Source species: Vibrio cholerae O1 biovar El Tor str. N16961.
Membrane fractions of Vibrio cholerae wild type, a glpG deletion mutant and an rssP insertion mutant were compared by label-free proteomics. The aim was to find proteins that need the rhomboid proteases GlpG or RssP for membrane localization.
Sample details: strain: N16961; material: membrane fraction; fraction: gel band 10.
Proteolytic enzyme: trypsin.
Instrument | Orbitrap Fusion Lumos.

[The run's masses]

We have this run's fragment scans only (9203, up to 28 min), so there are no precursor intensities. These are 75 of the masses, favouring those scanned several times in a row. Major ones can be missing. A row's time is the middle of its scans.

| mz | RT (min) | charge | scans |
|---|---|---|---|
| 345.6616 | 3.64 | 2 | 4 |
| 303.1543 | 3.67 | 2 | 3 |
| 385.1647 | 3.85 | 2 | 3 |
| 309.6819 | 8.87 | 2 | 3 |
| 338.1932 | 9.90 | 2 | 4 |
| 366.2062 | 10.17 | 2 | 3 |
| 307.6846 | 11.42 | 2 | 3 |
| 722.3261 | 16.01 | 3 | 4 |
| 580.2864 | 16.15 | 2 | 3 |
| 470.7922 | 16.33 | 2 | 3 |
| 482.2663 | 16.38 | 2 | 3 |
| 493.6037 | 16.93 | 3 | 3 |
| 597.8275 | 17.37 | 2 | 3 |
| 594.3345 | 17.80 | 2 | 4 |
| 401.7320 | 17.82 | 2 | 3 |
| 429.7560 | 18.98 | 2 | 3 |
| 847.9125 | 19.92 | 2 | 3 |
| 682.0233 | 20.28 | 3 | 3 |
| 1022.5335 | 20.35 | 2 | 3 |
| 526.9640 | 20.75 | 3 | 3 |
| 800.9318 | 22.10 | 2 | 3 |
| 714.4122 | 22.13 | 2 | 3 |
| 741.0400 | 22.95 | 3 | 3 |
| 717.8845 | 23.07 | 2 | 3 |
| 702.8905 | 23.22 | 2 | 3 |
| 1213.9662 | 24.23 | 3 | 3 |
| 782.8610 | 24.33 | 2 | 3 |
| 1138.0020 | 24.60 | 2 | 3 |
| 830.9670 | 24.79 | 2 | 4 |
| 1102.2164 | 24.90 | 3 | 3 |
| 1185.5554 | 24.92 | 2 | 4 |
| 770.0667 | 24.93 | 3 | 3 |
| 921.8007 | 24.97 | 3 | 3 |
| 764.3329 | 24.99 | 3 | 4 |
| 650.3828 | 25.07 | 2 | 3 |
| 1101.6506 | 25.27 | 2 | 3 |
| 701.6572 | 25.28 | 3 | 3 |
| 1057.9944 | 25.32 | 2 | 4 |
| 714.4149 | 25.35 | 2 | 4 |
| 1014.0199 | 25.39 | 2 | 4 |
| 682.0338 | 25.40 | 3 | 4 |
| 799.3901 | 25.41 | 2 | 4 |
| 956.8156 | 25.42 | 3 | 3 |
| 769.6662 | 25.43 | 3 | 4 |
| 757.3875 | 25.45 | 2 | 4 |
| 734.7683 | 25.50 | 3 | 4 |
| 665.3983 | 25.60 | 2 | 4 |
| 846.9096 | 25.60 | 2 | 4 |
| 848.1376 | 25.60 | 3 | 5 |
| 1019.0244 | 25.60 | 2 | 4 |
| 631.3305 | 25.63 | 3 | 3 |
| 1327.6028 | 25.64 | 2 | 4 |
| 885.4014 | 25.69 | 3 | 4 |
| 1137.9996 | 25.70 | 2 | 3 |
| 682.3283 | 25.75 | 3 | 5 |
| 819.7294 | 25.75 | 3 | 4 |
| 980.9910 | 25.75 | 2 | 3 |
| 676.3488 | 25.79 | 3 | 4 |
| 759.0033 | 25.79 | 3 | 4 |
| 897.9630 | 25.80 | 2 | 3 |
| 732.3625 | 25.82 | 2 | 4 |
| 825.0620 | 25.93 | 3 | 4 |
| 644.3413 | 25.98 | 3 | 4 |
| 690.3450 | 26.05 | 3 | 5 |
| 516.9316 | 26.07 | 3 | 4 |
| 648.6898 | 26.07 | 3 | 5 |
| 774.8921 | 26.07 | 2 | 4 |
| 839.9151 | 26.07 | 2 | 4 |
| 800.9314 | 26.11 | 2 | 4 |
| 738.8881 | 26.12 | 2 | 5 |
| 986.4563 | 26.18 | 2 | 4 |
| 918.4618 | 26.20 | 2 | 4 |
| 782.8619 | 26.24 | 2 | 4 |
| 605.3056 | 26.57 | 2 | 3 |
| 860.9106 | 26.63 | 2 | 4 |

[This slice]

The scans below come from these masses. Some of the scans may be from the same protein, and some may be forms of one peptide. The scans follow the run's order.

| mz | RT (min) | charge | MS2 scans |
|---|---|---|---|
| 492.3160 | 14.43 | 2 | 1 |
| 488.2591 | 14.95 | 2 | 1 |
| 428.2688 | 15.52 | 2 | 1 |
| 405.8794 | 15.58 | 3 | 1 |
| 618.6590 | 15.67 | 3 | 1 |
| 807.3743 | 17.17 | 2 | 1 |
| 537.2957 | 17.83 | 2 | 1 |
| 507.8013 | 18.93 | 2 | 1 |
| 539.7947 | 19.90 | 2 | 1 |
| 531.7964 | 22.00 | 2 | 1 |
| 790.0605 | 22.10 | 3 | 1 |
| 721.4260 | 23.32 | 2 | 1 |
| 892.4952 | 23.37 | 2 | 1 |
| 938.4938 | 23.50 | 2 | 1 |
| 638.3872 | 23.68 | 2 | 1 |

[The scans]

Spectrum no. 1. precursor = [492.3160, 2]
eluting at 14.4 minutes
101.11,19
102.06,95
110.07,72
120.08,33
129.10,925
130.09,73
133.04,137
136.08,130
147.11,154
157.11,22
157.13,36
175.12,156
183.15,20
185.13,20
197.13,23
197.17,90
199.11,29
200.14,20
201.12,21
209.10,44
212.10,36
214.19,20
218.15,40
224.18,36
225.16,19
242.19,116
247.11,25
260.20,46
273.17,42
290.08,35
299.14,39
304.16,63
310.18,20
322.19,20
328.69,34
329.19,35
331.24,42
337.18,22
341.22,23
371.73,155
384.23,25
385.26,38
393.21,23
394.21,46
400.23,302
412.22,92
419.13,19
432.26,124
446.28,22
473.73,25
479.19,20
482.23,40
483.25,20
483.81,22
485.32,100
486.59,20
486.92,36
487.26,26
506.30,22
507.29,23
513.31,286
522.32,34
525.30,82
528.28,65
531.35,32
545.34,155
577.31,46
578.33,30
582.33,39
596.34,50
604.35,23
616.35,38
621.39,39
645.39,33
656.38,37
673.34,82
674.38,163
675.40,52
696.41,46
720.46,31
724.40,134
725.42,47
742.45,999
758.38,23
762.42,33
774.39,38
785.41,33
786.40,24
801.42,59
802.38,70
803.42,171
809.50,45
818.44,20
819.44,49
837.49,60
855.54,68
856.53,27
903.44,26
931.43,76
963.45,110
Labelled peaks: 101.11 a1; 129.10 y1-H2O; 130.09 y1-NH3; 147.11 y1; 200.14 y2-H2O; 201.12 y2-NH3; 214.19 a2; 218.15 y2; 224.18 b2-H2O; 225.16 b2-NH3; 242.19 b2; 299.14 internal-PNS; 331.24 y3; 371.73 y7++; 412.22 internal-IPNS; 483.81 parent-NH3++; 525.30 internal-PNSII; 531.35 y5; 596.34 internal-PNSIIA; 645.39 y6; 725.42 y7-NH3; 742.45 y7
Candidate peptides:
1) KIPNSIIAK: 99%
Source protein: Succinylglutamate desuccinylase/Aspartoacylase catalytic domain-containing protein (VC_2282, Q9KPT0)
Looks chimeric with: RTAAIC[Carbamidomethyl]EELKER/3 at m/z 492.59, with 175.12 y1; 304.16 y2; 329.19 b3; 400.23 b4; 432.26 y3; 513.31 b5; 545.34 y4; 673.34 b6; 674.38 y5; 802.38 b7; 803.42 y6; 931.43 b8; 963.45 y7

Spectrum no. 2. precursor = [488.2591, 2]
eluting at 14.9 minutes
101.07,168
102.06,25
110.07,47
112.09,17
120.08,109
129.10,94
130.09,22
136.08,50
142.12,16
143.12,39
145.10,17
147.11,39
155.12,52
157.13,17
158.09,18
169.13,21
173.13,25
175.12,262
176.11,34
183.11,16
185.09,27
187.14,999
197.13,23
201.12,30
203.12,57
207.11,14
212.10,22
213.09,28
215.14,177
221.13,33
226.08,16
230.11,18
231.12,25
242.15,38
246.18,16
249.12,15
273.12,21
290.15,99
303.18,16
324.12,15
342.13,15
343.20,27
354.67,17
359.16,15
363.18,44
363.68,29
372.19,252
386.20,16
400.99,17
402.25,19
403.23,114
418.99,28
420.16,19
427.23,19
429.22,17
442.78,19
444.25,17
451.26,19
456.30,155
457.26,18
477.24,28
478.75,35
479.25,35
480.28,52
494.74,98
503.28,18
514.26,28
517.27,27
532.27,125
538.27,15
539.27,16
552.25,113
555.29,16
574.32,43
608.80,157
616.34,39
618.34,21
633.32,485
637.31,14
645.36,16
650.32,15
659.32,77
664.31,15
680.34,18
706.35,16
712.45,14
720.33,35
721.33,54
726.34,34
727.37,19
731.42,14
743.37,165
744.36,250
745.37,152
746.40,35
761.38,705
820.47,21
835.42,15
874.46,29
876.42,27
Labelled peaks: 101.07 immonium Q; 102.06 immonium E; 112.09 immonium R-NH3; 158.09 y1-NH3; 175.12 y1; 187.14 a2; 197.13 b2-H2O; 212.10 internal-QT-H2O; 215.14 b2; 230.11 internal-QT; 242.15 internal-LQ; 273.12 y2-NH3; 290.15 y2; 343.20 b3; 372.19 y6-H2O++; 386.20 y3-NH3; 403.23 y3; 429.22 y7-NH3++; 479.25 parent-H2O++; 514.26 y4-H2O; 532.27 y4; 633.32 y5; 743.37 y6-H2O; 744.36 y6-NH3; 761.38 y6; 874.46 y7
Candidate peptides:
1) TLQTEIDR: 99%
Source protein: FAD:protein FMN transferase (apbE, A5F5Y3)

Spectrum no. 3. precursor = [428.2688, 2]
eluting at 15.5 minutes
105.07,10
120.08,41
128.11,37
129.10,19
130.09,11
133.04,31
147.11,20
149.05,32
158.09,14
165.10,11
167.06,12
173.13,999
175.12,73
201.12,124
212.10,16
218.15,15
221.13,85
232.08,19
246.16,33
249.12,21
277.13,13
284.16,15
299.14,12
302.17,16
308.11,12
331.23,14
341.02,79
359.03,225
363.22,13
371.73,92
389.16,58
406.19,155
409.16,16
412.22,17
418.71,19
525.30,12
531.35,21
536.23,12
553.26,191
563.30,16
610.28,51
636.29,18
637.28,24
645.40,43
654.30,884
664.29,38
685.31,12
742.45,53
Compared with scan 1, this peptide measures about 128.09 Da lighter. Recurring here: scan 1's y1, y2, y3, y5, y6, y7 and y7++.
Labelled peaks: 129.10 y1-H2O; 130.09 y1-NH3; 147.11 y1; 201.12 y2-NH3; 218.15 y2; 331.23 y3; 363.22 y7-NH3++; 371.73 y7++; 412.22 b4; 525.30 b5; 531.35 y5; 645.40 y6; 742.45 y7
Candidate peptides:
1) IPNSIIAK: 90%
Source protein: Succinylglutamate desuccinylase/Aspartoacylase catalytic domain-containing protein (VC_2282, Q9KPT0)
Looks chimeric with: SITFC[Carbamidomethyl]AR/2 at m/z 427.71, with 175.12 y1; 246.16 y2; 302.17 b3; 406.19 y3; 553.26 y4; 654.30 y5

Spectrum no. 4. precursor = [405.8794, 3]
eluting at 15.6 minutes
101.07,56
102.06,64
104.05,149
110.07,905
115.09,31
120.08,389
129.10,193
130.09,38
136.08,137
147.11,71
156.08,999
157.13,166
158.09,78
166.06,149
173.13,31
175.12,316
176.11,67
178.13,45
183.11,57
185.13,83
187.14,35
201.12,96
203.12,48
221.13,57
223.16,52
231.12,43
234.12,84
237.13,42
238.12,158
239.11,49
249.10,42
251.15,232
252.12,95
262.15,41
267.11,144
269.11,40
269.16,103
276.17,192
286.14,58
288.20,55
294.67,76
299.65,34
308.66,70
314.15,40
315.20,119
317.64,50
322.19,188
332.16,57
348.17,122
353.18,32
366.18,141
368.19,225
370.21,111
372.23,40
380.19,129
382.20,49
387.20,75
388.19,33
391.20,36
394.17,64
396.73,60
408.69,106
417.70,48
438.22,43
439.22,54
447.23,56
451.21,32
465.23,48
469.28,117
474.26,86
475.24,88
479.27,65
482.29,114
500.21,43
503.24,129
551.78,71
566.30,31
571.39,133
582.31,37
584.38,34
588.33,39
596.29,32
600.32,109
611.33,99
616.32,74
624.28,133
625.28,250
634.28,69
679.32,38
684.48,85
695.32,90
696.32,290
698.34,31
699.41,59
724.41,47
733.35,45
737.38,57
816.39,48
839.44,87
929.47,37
Labelled peaks: 102.06 immonium E; 104.05 immonium M; 110.07 immonium H; 156.08 y1; 223.16 a2; 251.15 b2; 269.16 y2; 308.66 b5++; 314.15 internal-MVT-H2O; 332.16 internal-MVT; 348.17 internal-HEV-H2O; 366.18 internal-HEV; 368.19 y9+++; 370.21 y3; 380.19 b3; 465.23 b8-H2O++; 469.28 y4; 479.27 b4; 503.24 internal-HEVH; 551.78 y9++; 582.31 y5-H2O; 588.33 a5; 600.32 y5; 616.32 b5; 737.38 y6; 929.47 b8-H2O
Candidate peptides:
1) IHEVHMVTLH: 99%
Source protein: Phosphoheptose isomerase (diaA, A0A085Q5A7)

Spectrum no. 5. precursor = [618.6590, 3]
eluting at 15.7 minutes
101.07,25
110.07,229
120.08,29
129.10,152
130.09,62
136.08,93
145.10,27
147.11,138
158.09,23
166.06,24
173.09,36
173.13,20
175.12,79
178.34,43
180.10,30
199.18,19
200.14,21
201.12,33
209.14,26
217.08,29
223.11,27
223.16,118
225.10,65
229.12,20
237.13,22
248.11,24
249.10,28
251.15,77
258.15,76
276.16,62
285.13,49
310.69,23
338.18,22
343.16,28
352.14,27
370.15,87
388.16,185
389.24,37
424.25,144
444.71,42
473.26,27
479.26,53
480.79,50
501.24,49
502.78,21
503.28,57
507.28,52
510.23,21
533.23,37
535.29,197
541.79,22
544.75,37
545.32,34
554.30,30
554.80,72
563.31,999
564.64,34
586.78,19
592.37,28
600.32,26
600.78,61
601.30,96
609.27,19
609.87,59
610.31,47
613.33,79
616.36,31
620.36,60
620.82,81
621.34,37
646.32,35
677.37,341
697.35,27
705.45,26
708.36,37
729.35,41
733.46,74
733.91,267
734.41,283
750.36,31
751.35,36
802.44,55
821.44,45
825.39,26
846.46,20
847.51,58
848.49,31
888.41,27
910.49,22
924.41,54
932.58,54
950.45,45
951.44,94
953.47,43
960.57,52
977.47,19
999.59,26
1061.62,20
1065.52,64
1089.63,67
Labelled peaks: 110.07 immonium H; 136.08 immonium Y; 158.09 y1-NH3; 175.12 y1; 201.12 internal-ID-CO; 223.11 a2; 223.16 internal-HI-CO; 225.10 internal-SH; 229.12 internal-ID; 251.15 internal-HI; 338.18 internal-SHI; 370.15 b3-H2O; 388.16 b3; 479.26 internal-HIID; 501.24 b4; 535.29 y14+++; 554.30 y10-H2O++; 554.80 y10-NH3++; 563.31 y10++; 613.33 y5; 620.82 y11++; 677.37 y12++; 729.35 b6; 733.91 y13++; 734.41 y13++ iso1; 802.44 y14++; 910.49 y8-NH3
Candidate peptides:
1) YSHIIDPTTGRPINNR: 90%
Source protein: FAD:protein FMN transferase (apbE, A5F5Y3)
Looks chimeric with: NRVHIINLEK/2 at m/z 618.37, with 147.11 y1; 276.16 y2; 389.24 y3; 503.28 y4; 507.28 b4; 616.36 y5; 620.36 b5; 960.57 b8

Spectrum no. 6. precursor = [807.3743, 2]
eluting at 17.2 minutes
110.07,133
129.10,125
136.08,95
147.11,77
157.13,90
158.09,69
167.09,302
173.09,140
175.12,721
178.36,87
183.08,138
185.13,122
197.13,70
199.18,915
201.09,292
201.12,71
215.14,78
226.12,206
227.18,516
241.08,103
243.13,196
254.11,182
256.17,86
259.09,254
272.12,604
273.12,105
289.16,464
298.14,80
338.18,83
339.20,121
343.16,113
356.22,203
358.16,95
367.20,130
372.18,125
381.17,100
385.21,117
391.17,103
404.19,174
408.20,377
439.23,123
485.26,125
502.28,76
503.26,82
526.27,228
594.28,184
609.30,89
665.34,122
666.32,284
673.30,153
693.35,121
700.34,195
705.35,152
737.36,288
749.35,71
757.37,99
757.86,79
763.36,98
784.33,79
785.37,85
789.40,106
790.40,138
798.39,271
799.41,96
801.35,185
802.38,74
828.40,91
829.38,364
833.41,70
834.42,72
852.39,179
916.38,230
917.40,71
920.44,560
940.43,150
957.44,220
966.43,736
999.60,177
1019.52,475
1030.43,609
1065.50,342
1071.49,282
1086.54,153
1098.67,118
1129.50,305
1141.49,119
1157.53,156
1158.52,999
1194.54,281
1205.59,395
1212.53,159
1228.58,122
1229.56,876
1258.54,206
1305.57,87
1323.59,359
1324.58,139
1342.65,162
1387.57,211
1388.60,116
Labelled peaks: 136.08 immonium Y; 158.09 y1-NH3; 175.12 y1; 199.18 a2; 227.18 b2; 338.18 y2; 343.16 internal-EVN; 356.22 b3; 358.16 internal-EEV; 372.18 internal-LEE; 439.23 y3; 485.26 b4; 526.27 y4; 609.30 y5-CH4SO; 673.30 y5; 737.36 y6-CH4SO; 784.33 y6-NH3; 801.35 y6; 852.39 y7-CH4SO; 916.38 y7; 966.43 y8-CH4SO; 1030.43 y8; 1065.50 y9-CH4SO; 1129.50 y9; 1158.52 b10-NH3; 1194.54 y10-CH4SO; 1258.54 y10; 1387.57 y11
Candidate peptides:
1) LLEEVNDQM[Oxidation]STYR: 99%
Source protein: FAD:protein FMN transferase (apbE, A5F5Y3)
Looks chimeric with: EAALASNQYYVNNR/2 at m/z 806.89, with 201.09 b2; 272.12 b3; 289.16 y2; 385.21 b4; 502.28 y4; 665.34 y5; 828.40 y6; 1157.53 y9

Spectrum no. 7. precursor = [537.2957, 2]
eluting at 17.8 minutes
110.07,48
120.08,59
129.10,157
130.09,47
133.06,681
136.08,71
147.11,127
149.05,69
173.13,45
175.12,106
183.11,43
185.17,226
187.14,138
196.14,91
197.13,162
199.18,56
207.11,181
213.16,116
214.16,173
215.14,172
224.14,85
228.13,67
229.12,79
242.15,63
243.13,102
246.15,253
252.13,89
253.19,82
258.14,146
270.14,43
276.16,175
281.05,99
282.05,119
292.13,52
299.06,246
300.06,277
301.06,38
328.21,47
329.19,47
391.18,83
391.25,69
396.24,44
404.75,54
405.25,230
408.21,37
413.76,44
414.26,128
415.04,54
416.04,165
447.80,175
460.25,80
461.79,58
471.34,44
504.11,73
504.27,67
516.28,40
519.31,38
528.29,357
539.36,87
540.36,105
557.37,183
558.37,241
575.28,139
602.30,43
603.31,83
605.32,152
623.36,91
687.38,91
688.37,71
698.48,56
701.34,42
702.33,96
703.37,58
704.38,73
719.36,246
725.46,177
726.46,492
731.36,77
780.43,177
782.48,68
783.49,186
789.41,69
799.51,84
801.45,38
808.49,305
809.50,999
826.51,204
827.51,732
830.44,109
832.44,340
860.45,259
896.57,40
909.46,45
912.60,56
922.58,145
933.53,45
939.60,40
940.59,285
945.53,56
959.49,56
Labelled peaks: 129.10 y1-H2O; 130.09 y1-NH3; 147.11 y1; 214.16 a2; 224.14 b2-H2O; 242.15 b2; 258.14 y2-H2O; 276.16 y2; 391.18 y3; 408.21 y7-NH3++; 504.27 y4; 528.29 parent-H2O++; 605.32 y5; 701.34 y6-H2O; 702.33 y6-NH3; 719.36 y6; 780.43 b7-H2O; 832.44 y7; 945.53 y8
Candidate peptides:
1) QLLNTLDEK: 99%
Source protein: Succinylglutamate desuccinylase/Aspartoacylase catalytic domain-containing protein (VC_2282, Q9KPT0)

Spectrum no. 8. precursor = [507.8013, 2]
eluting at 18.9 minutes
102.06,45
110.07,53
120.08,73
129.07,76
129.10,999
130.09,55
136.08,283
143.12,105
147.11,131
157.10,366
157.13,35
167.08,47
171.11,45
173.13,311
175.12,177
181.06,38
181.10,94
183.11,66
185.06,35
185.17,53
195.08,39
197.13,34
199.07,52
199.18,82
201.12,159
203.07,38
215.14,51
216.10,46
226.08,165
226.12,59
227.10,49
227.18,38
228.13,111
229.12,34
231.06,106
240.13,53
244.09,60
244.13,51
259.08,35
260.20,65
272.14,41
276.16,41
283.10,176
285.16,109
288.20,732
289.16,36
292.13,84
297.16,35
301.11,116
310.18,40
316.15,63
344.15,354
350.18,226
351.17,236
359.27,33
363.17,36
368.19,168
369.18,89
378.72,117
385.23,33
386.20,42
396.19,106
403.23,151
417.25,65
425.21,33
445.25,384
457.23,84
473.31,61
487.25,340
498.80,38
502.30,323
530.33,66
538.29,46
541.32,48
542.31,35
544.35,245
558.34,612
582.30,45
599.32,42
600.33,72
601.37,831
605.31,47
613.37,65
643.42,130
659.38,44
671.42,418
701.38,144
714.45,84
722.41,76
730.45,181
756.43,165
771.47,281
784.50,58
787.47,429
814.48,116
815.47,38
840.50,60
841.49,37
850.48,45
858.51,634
Labelled peaks: 129.10 a2; 130.09 y1-NH3; 147.11 y1; 157.10 b2; 216.10 internal-AGS; 226.12 internal-GSV-H2O; 228.13 b3; 244.13 internal-GSV; 260.20 y2; 285.16 b4; 359.27 y3; 385.23 y8-H2O++; 473.31 y4; 498.80 parent-H2O++; 544.35 y5; 643.42 y6; 730.45 y7; 787.47 y8; 840.50 y9-H2O; 841.49 y9-NH3; 850.48 b10-H2O; 858.51 y9
Candidate peptides:
1) GVAGSVANVLK: 99%
Source protein: Small-conductance mechanosensitive channel (VC_0480, Q9KUN5)
Looks chimeric with: ENGIVVDIR/2 at m/z 507.78, with 175.12 y1; 244.09 b2; 288.20 y2; 301.11 b3; 403.23 y3; 502.30 y4; 601.37 y5; 714.45 y6; 771.47 y7

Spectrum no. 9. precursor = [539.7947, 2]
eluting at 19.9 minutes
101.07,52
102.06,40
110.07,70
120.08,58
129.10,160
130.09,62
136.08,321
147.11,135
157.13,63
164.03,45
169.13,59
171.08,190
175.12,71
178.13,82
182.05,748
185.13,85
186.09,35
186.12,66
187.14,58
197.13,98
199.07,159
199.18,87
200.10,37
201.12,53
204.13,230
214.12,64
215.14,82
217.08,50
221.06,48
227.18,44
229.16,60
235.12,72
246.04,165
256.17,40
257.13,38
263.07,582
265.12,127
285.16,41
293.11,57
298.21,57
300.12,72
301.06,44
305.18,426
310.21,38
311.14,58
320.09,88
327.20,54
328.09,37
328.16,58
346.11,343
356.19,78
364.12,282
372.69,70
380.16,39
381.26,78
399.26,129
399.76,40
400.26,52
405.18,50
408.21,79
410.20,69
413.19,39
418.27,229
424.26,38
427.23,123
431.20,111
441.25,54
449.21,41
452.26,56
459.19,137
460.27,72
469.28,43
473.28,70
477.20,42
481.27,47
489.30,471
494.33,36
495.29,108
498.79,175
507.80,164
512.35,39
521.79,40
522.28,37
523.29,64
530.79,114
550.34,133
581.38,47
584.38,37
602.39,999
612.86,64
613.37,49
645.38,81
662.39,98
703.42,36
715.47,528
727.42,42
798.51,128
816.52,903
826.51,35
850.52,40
Labelled peaks: 129.10 y1-H2O; 130.09 y1-NH3; 147.11 y1; 157.13 internal-IA-CO; 185.13 internal-IA; 186.12 y2-H2O; 187.14 internal-TI-CO; 197.13 internal-TI-H2O; 199.07 b2-CH4SO; 199.18 internal-II-CO; 204.13 y2; 215.14 internal-TI; 227.18 internal-II; 263.07 b2; 298.21 internal-IIA; 300.12 b3-CH4SO; 305.18 y3; 346.11 b3-H2O; 364.12 b3; 399.26 internal-TIIA; 399.76 y8-H2O++; 400.26 y4-H2O; 418.27 y4; 449.21 a4; 459.19 b4-H2O; 473.28 y9-H2O++; 477.20 b4; 489.30 y5; 507.80 parent-CH4SO++; 530.79 parent-H2O++; 584.38 y6-H2O; 602.39 y6; 715.47 y7; 798.51 y8-H2O; 816.52 y8
Candidate peptides:
1) DM[Oxidation]TIIALTGK: 99%
Source protein: Phosphoheptose isomerase (diaA, A0A085Q5A7)

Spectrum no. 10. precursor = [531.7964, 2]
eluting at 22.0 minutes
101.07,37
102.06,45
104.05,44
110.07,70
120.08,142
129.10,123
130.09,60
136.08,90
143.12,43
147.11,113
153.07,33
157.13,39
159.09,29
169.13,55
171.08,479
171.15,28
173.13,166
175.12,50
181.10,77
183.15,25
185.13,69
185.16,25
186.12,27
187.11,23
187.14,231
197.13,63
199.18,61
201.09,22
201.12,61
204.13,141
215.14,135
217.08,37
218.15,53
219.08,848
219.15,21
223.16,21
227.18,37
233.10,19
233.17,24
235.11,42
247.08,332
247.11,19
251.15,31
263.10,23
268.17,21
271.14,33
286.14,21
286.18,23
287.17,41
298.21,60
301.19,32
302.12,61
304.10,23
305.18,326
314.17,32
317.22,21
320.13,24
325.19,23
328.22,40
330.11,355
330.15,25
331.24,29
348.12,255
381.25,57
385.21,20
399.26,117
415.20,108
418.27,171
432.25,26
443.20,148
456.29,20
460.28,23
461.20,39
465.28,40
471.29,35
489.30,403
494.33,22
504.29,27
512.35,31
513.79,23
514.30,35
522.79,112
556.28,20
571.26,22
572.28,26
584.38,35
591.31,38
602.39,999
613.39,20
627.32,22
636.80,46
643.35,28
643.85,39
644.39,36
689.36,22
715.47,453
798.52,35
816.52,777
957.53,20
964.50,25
Against scan 9, the neutral mass is about 16.00 Da lighter. Recurring here: scan 9's y1, y2, y3, y4, y5, y6, y7 and y8. Shifted by that mass: scan 9's b2 to 247.08, b3 to 348.12, b4 to 461.20.
Labelled peaks: 104.05 immonium M; 129.10 y1-H2O; 130.09 y1-NH3; 147.11 y1; 157.13 internal-IA-CO; 185.13 internal-IA; 186.12 y2-H2O; 187.11 y2-NH3; 187.14 internal-TI-CO; 197.13 internal-TI-H2O; 199.18 internal-II-CO; 204.13 y2; 215.14 internal-TI; 219.08 a2; 227.18 internal-II; 233.10 internal-MT; 247.08 b2; 268.17 internal-ALT-H2O; 286.18 internal-ALT; 287.17 y3-H2O; 298.21 internal-IIA; 305.18 y3; 320.13 a3; 328.22 internal-TII; 330.11 b3-H2O; 348.12 b3; 399.26 internal-TIIA; 418.27 y4; 443.20 b4-H2O; 461.20 b4; 465.28 y9-H2O++; 471.29 y5-H2O; 489.30 y5; 522.79 parent-H2O++; 556.28 b5-H2O; 584.38 y6-H2O; 602.39 y6; 627.32 b6-H2O; 715.47 y7; 798.52 y8-H2O; 816.52 y8
Candidate peptides:
1) DMTIIALTGK: 99%
Source protein: Phosphoheptose isomerase (diaA, A0A085Q5A7)

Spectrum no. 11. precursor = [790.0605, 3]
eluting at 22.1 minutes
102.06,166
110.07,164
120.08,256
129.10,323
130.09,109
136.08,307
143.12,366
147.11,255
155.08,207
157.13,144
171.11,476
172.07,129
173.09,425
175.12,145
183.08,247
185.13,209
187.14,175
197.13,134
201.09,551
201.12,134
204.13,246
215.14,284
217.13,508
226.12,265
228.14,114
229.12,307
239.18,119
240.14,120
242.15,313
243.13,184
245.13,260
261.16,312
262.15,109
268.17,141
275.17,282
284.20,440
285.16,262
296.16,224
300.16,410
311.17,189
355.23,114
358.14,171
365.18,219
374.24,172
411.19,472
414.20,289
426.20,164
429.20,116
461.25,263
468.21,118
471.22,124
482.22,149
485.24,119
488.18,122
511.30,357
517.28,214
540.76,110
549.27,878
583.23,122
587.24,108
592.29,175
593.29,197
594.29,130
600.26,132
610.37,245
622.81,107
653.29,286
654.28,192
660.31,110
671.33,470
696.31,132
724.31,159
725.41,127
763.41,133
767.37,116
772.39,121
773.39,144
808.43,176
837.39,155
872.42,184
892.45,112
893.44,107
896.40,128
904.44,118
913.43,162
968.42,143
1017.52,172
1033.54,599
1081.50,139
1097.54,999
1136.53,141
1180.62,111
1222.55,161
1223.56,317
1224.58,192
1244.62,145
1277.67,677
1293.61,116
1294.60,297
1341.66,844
Labelled peaks: 102.06 a1; 110.07 immonium H; 120.08 immonium F; 129.10 y1-H2O; 130.09 y1-NH3; 147.11 y1; 173.09 a2; 183.08 b2-H2O; 201.09 b2; 261.16 y2; 285.16 internal-NGI; 296.16 b3-H2O; 300.16 internal-ALD; 358.14 internal-DANG; 374.24 y3; 411.19 b4-H2O; 414.20 internal-LDAN; 429.20 b4; 482.22 b5-H2O; 511.30 y4; 517.28 y9-CH4SO++; 540.76 y9-NH3++; 549.27 y9++; 610.37 y5; 622.81 y10++; 653.29 b7-H2O; 671.33 y11++; 724.31 internal-PQM[Oxidation]DVH; 808.43 y7-CH4SO; 872.42 y7; 896.40 b9-NH3; 913.43 b9; 1033.54 y9-CH4SO; 1097.54 y9; 1180.62 y10-CH4SO; 1244.62 y10; 1277.67 y11-CH4SO; 1341.66 y11
Candidate peptides:
1) EALDANGIEIPFPQM[Oxidation]DVHLNK via the M+1 peak: 98%
Source protein: Small-conductance mechanosensitive channel (VC_0480, Q9KUN5)

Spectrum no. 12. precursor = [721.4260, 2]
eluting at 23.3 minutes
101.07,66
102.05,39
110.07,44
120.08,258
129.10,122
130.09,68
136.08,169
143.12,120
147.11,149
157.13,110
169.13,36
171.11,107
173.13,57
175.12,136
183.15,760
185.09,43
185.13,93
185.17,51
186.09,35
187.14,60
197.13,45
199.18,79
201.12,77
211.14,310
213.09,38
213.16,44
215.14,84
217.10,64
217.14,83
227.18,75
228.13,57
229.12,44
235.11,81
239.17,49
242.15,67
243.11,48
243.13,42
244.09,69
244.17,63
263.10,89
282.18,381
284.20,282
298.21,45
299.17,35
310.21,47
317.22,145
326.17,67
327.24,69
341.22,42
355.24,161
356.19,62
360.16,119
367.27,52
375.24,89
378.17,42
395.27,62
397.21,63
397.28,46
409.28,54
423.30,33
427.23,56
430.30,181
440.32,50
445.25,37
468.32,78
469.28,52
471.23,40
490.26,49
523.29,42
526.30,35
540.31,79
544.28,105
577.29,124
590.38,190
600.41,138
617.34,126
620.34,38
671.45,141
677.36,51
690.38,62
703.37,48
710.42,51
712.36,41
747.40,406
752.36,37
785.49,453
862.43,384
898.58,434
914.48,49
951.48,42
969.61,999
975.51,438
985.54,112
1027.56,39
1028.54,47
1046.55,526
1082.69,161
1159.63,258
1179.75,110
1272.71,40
Labelled peaks: 120.08 immonium F; 129.10 y1-H2O; 130.09 y1-NH3; 147.11 y1; 235.11 a2; 242.15 internal-AGI; 243.11 internal-NAG; 263.10 b2; 282.18 internal-PIA; 298.21 internal-IAI; 299.17 internal-AIN; 317.22 y3; 326.17 internal-DPI; 341.22 internal-GIIG; 355.24 internal-AGII; 356.19 internal-INAG; 360.16 b3; 395.27 internal-PIAI; 397.21 internal-DPIA; 430.30 y4; 544.28 b5; 590.38 y12++; 600.41 y6; 671.45 y7; 785.49 y8; 898.58 y9; 969.61 y10; 1082.69 y11; 1179.75 y12
Candidate peptides:
1) FDPIAINAGIIGIK: 99%
Source protein: Succinylglutamate desuccinylase/Aspartoacylase catalytic domain-containing protein (VC_2282, Q9KPT0)
Looks chimeric with: GIILALDGLSDTVR/2 at m/z 721.91, with 171.11 b2; 175.12 y1; 284.20 b3; 375.24 y3; 397.28 b4; 468.32 b5; 490.26 y4; 577.29 y5; 690.38 y6; 747.40 y7; 862.43 y8; 975.51 y9; 1046.55 y10; 1159.63 y11

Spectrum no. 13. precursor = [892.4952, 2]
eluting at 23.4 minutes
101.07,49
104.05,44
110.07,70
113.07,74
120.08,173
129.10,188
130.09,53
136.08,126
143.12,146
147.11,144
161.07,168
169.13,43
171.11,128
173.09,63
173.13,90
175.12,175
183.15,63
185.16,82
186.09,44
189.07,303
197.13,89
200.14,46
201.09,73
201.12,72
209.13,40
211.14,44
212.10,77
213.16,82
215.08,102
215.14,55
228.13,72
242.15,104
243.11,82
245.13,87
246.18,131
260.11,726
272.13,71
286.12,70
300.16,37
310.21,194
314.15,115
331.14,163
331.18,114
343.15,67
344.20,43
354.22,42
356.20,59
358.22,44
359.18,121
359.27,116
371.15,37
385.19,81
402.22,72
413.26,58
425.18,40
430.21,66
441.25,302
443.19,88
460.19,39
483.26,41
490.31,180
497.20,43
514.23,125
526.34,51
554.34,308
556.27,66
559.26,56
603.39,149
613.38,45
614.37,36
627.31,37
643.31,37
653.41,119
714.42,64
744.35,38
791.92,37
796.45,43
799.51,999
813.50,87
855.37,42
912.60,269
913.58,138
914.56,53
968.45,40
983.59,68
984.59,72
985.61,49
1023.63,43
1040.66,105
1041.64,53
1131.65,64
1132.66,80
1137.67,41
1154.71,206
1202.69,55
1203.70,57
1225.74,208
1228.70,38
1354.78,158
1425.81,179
Labelled peaks: 101.07 immonium Q; 104.05 immonium M; 129.10 y1-H2O; 130.09 y1-NH3; 143.12 internal-AV-CO; 147.11 y1; 161.07 a2; 169.13 internal-PV-CO; 171.11 internal-AV; 173.09 internal-AE-CO; 183.15 internal-IP-CO; 185.16 internal-VL-CO; 186.09 internal-AN; 189.07 b2; 197.13 internal-PV; 201.09 internal-AE; 211.14 internal-IP; 213.16 internal-VL; 242.15 internal-QI; 243.11 internal-NQ; 245.13 internal-LM; 246.18 y2; 260.11 b3; 272.13 internal-AEA; 300.16 internal-VAE; 310.21 internal-IPV; 314.15 internal-ANQ; 331.18 a4; 344.20 internal-VLM; 356.20 internal-NQI; 358.22 internal-LMI; 359.18 b4; 359.27 y3; 402.22 a5; 430.21 b5; 441.25 internal-PVLM; 443.19 internal-EANQ; 490.31 y4; 554.34 internal-PVLMI; 559.26 b6; 603.39 y5; 653.41 internal-PVLMIV; 799.51 y7; 855.37 b9-NH3; 912.60 y8; 968.45 b10-NH3; 1023.63 y9-NH3; 1040.66 y9; 1137.67 y10-NH3; 1154.71 y10; 1225.74 y11; 1354.78 y12; 1425.81 y13
Candidate peptides:
1) GMAVAEANQIPVLMIVK: 99%
Source protein: FAD:protein FMN transferase (apbE, A5F5Y3)

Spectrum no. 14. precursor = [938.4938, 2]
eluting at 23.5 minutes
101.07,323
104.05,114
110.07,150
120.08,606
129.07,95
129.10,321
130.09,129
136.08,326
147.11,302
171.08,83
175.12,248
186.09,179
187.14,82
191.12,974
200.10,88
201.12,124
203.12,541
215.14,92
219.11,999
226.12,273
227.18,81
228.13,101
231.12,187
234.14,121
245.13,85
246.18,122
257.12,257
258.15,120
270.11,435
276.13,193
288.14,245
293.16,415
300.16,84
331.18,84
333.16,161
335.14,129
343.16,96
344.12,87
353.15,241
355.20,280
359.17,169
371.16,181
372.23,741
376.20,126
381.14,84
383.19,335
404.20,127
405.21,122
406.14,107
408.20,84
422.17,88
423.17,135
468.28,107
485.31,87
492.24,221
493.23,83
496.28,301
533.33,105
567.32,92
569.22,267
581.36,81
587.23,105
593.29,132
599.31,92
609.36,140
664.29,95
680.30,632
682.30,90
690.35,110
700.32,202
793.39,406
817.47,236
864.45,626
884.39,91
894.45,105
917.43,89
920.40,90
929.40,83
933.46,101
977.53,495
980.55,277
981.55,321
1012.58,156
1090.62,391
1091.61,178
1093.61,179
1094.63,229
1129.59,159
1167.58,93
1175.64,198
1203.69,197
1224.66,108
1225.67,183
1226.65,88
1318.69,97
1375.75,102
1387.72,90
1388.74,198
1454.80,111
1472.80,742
Labelled peaks: 101.07 immonium Q; 120.08 immonium F; 129.10 y1-H2O; 130.09 y1-NH3; 147.11 y1; 191.12 a2; 219.11 b2; 234.14 y2; 270.11 internal-PGD; 276.13 b3; 333.16 internal-FGQ; 376.20 a4; 383.19 internal-PGDI; 404.20 b4; 405.21 y4; 492.24 y5; 496.28 internal-PGDIL; 593.29 y6; 609.36 internal-PGDILL; 793.39 y8; 864.45 y9; 894.45 y18-NH3++; 977.53 y10; 1090.62 y11; 1203.69 y12; 1375.75 y14; 1454.80 y15-H2O; 1472.80 y15
Candidate peptides:
1) AFGQPGDILLAISTSGNSK: 99%
Source protein: Phosphoheptose isomerase (diaA, A0A085Q5A7)
Looks chimeric with: MVGAQYMLYGNLSSIVK/2 at m/z 937.48, with 231.12 b2; 246.18 y2; 288.14 b3; 359.17 b4; 533.33 y5; 817.47 y8; 980.55 y9; 1224.66 y11

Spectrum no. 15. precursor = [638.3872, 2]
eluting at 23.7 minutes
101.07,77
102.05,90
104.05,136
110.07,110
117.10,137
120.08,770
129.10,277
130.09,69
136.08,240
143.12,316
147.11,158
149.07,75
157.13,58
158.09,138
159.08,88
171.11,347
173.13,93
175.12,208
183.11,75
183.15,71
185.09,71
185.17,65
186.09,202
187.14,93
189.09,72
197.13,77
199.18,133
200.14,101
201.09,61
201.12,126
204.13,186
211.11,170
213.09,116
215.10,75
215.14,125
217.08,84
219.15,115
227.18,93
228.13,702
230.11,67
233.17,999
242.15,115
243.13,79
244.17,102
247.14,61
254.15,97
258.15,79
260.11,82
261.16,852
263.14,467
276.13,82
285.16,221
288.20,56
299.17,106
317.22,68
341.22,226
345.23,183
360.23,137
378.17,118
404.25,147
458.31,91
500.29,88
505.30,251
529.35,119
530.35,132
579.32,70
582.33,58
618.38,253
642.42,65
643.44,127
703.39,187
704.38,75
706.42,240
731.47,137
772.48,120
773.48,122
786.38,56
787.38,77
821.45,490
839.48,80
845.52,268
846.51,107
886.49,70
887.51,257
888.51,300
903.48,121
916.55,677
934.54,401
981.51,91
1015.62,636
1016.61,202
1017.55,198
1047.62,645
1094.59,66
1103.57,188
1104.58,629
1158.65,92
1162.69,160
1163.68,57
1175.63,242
Labelled peaks: 120.08 immonium F; 129.10 y1-H2O; 130.09 y1-NH3; 147.11 y1; 204.13 y2; 233.17 a2; 261.16 b2; 285.16 internal-VAN; 299.17 internal-ANL; 317.22 y3; 341.22 internal-NLL; 360.23 b3; 404.25 y4; 505.30 y5; 618.38 y6; 731.47 y7; 845.52 y8; 916.55 y9; 1015.62 y10; 1162.69 y11
Candidate peptides:
1) IFVANLLTSIGK: 99%
Source protein: Response regulator (VC_1081, Q9KT24)
Looks chimeric with: VASEDELAIGLR/2 at m/z 636.84, with 171.11 b2; 175.12 y1; 258.15 b3; 288.20 y2; 345.23 y3; 458.31 y4; 529.35 y5

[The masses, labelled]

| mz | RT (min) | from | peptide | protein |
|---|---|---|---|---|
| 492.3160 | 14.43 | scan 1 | KIPNSIIAK | Succinylglutamate desuccinylase/Aspartoacylase catalytic domain-containing protein (Q9KPT0) |
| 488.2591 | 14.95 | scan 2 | TLQTEIDR | apbE |
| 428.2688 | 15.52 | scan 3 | IPNSIIAK | Succinylglutamate desuccinylase/Aspartoacylase catalytic domain-containing protein (Q9KPT0) |
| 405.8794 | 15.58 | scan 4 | IHEVHMVTLH | diaA |
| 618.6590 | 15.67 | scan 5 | YSHIIDPTTGRPINNR | apbE |
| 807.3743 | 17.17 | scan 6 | LLEEVNDQM[Oxidation]STYR | apbE |
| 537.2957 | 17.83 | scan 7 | QLLNTLDEK | Succinylglutamate desuccinylase/Aspartoacylase catalytic domain-containing protein (Q9KPT0) |
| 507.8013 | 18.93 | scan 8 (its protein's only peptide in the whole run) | GVAGSVANVLK | Small-conductance mechanosensitive channel (Q9KUN5) (rests on one peptide) |
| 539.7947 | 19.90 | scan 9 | DM[Oxidation]TIIALTGK | diaA |
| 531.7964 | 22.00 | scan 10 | DMTIIALTGK | diaA |
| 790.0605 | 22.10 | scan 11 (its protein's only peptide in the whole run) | EALDANGIEIPFPQM[Oxidation]DVHLNK via the M+1 peak | Small-conductance mechanosensitive channel (Q9KUN5) (rests on one peptide) |
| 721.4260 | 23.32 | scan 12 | FDPIAINAGIIGIK | Succinylglutamate desuccinylase/Aspartoacylase catalytic domain-containing protein (Q9KPT0) |
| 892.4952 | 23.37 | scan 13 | GMAVAEANQIPVLMIVK | apbE |
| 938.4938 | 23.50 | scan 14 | AFGQPGDILLAISTSGNSK | diaA |
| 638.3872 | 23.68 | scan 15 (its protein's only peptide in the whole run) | IFVANLLTSIGK | Response regulator (Q9KT24) (rests on one peptide) |

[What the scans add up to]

- Scans 1, 3, 7 and 12: 4 peptides of Succinylglutamate desuccinylase/Aspartoacylase catalytic domain-containing protein (VC_2282, Q9KPT0). These scans cover residues 82-90, 220-233 and 248-256 of its 362 residues.
- Scans 2, 5, 6 and 13: 4 peptides of FAD:protein FMN transferase (apbE, A5F5Y3). These scans cover residues 50-70, 255-270 and 299-315 of its 334 residues.
- Scans 4, 9, 10 and 14: 3 peptides of Phosphoheptose isomerase (diaA, A0A085Q5A7). These scans cover residues 105-123, 136-145 and 171-180 of its 196 residues.
- Scans 8 and 11: 2 peptides of Small-conductance mechanosensitive channel (VC_0480, Q9KUN5). These scans cover residues 53-63 and 265-285 of its 287 residues.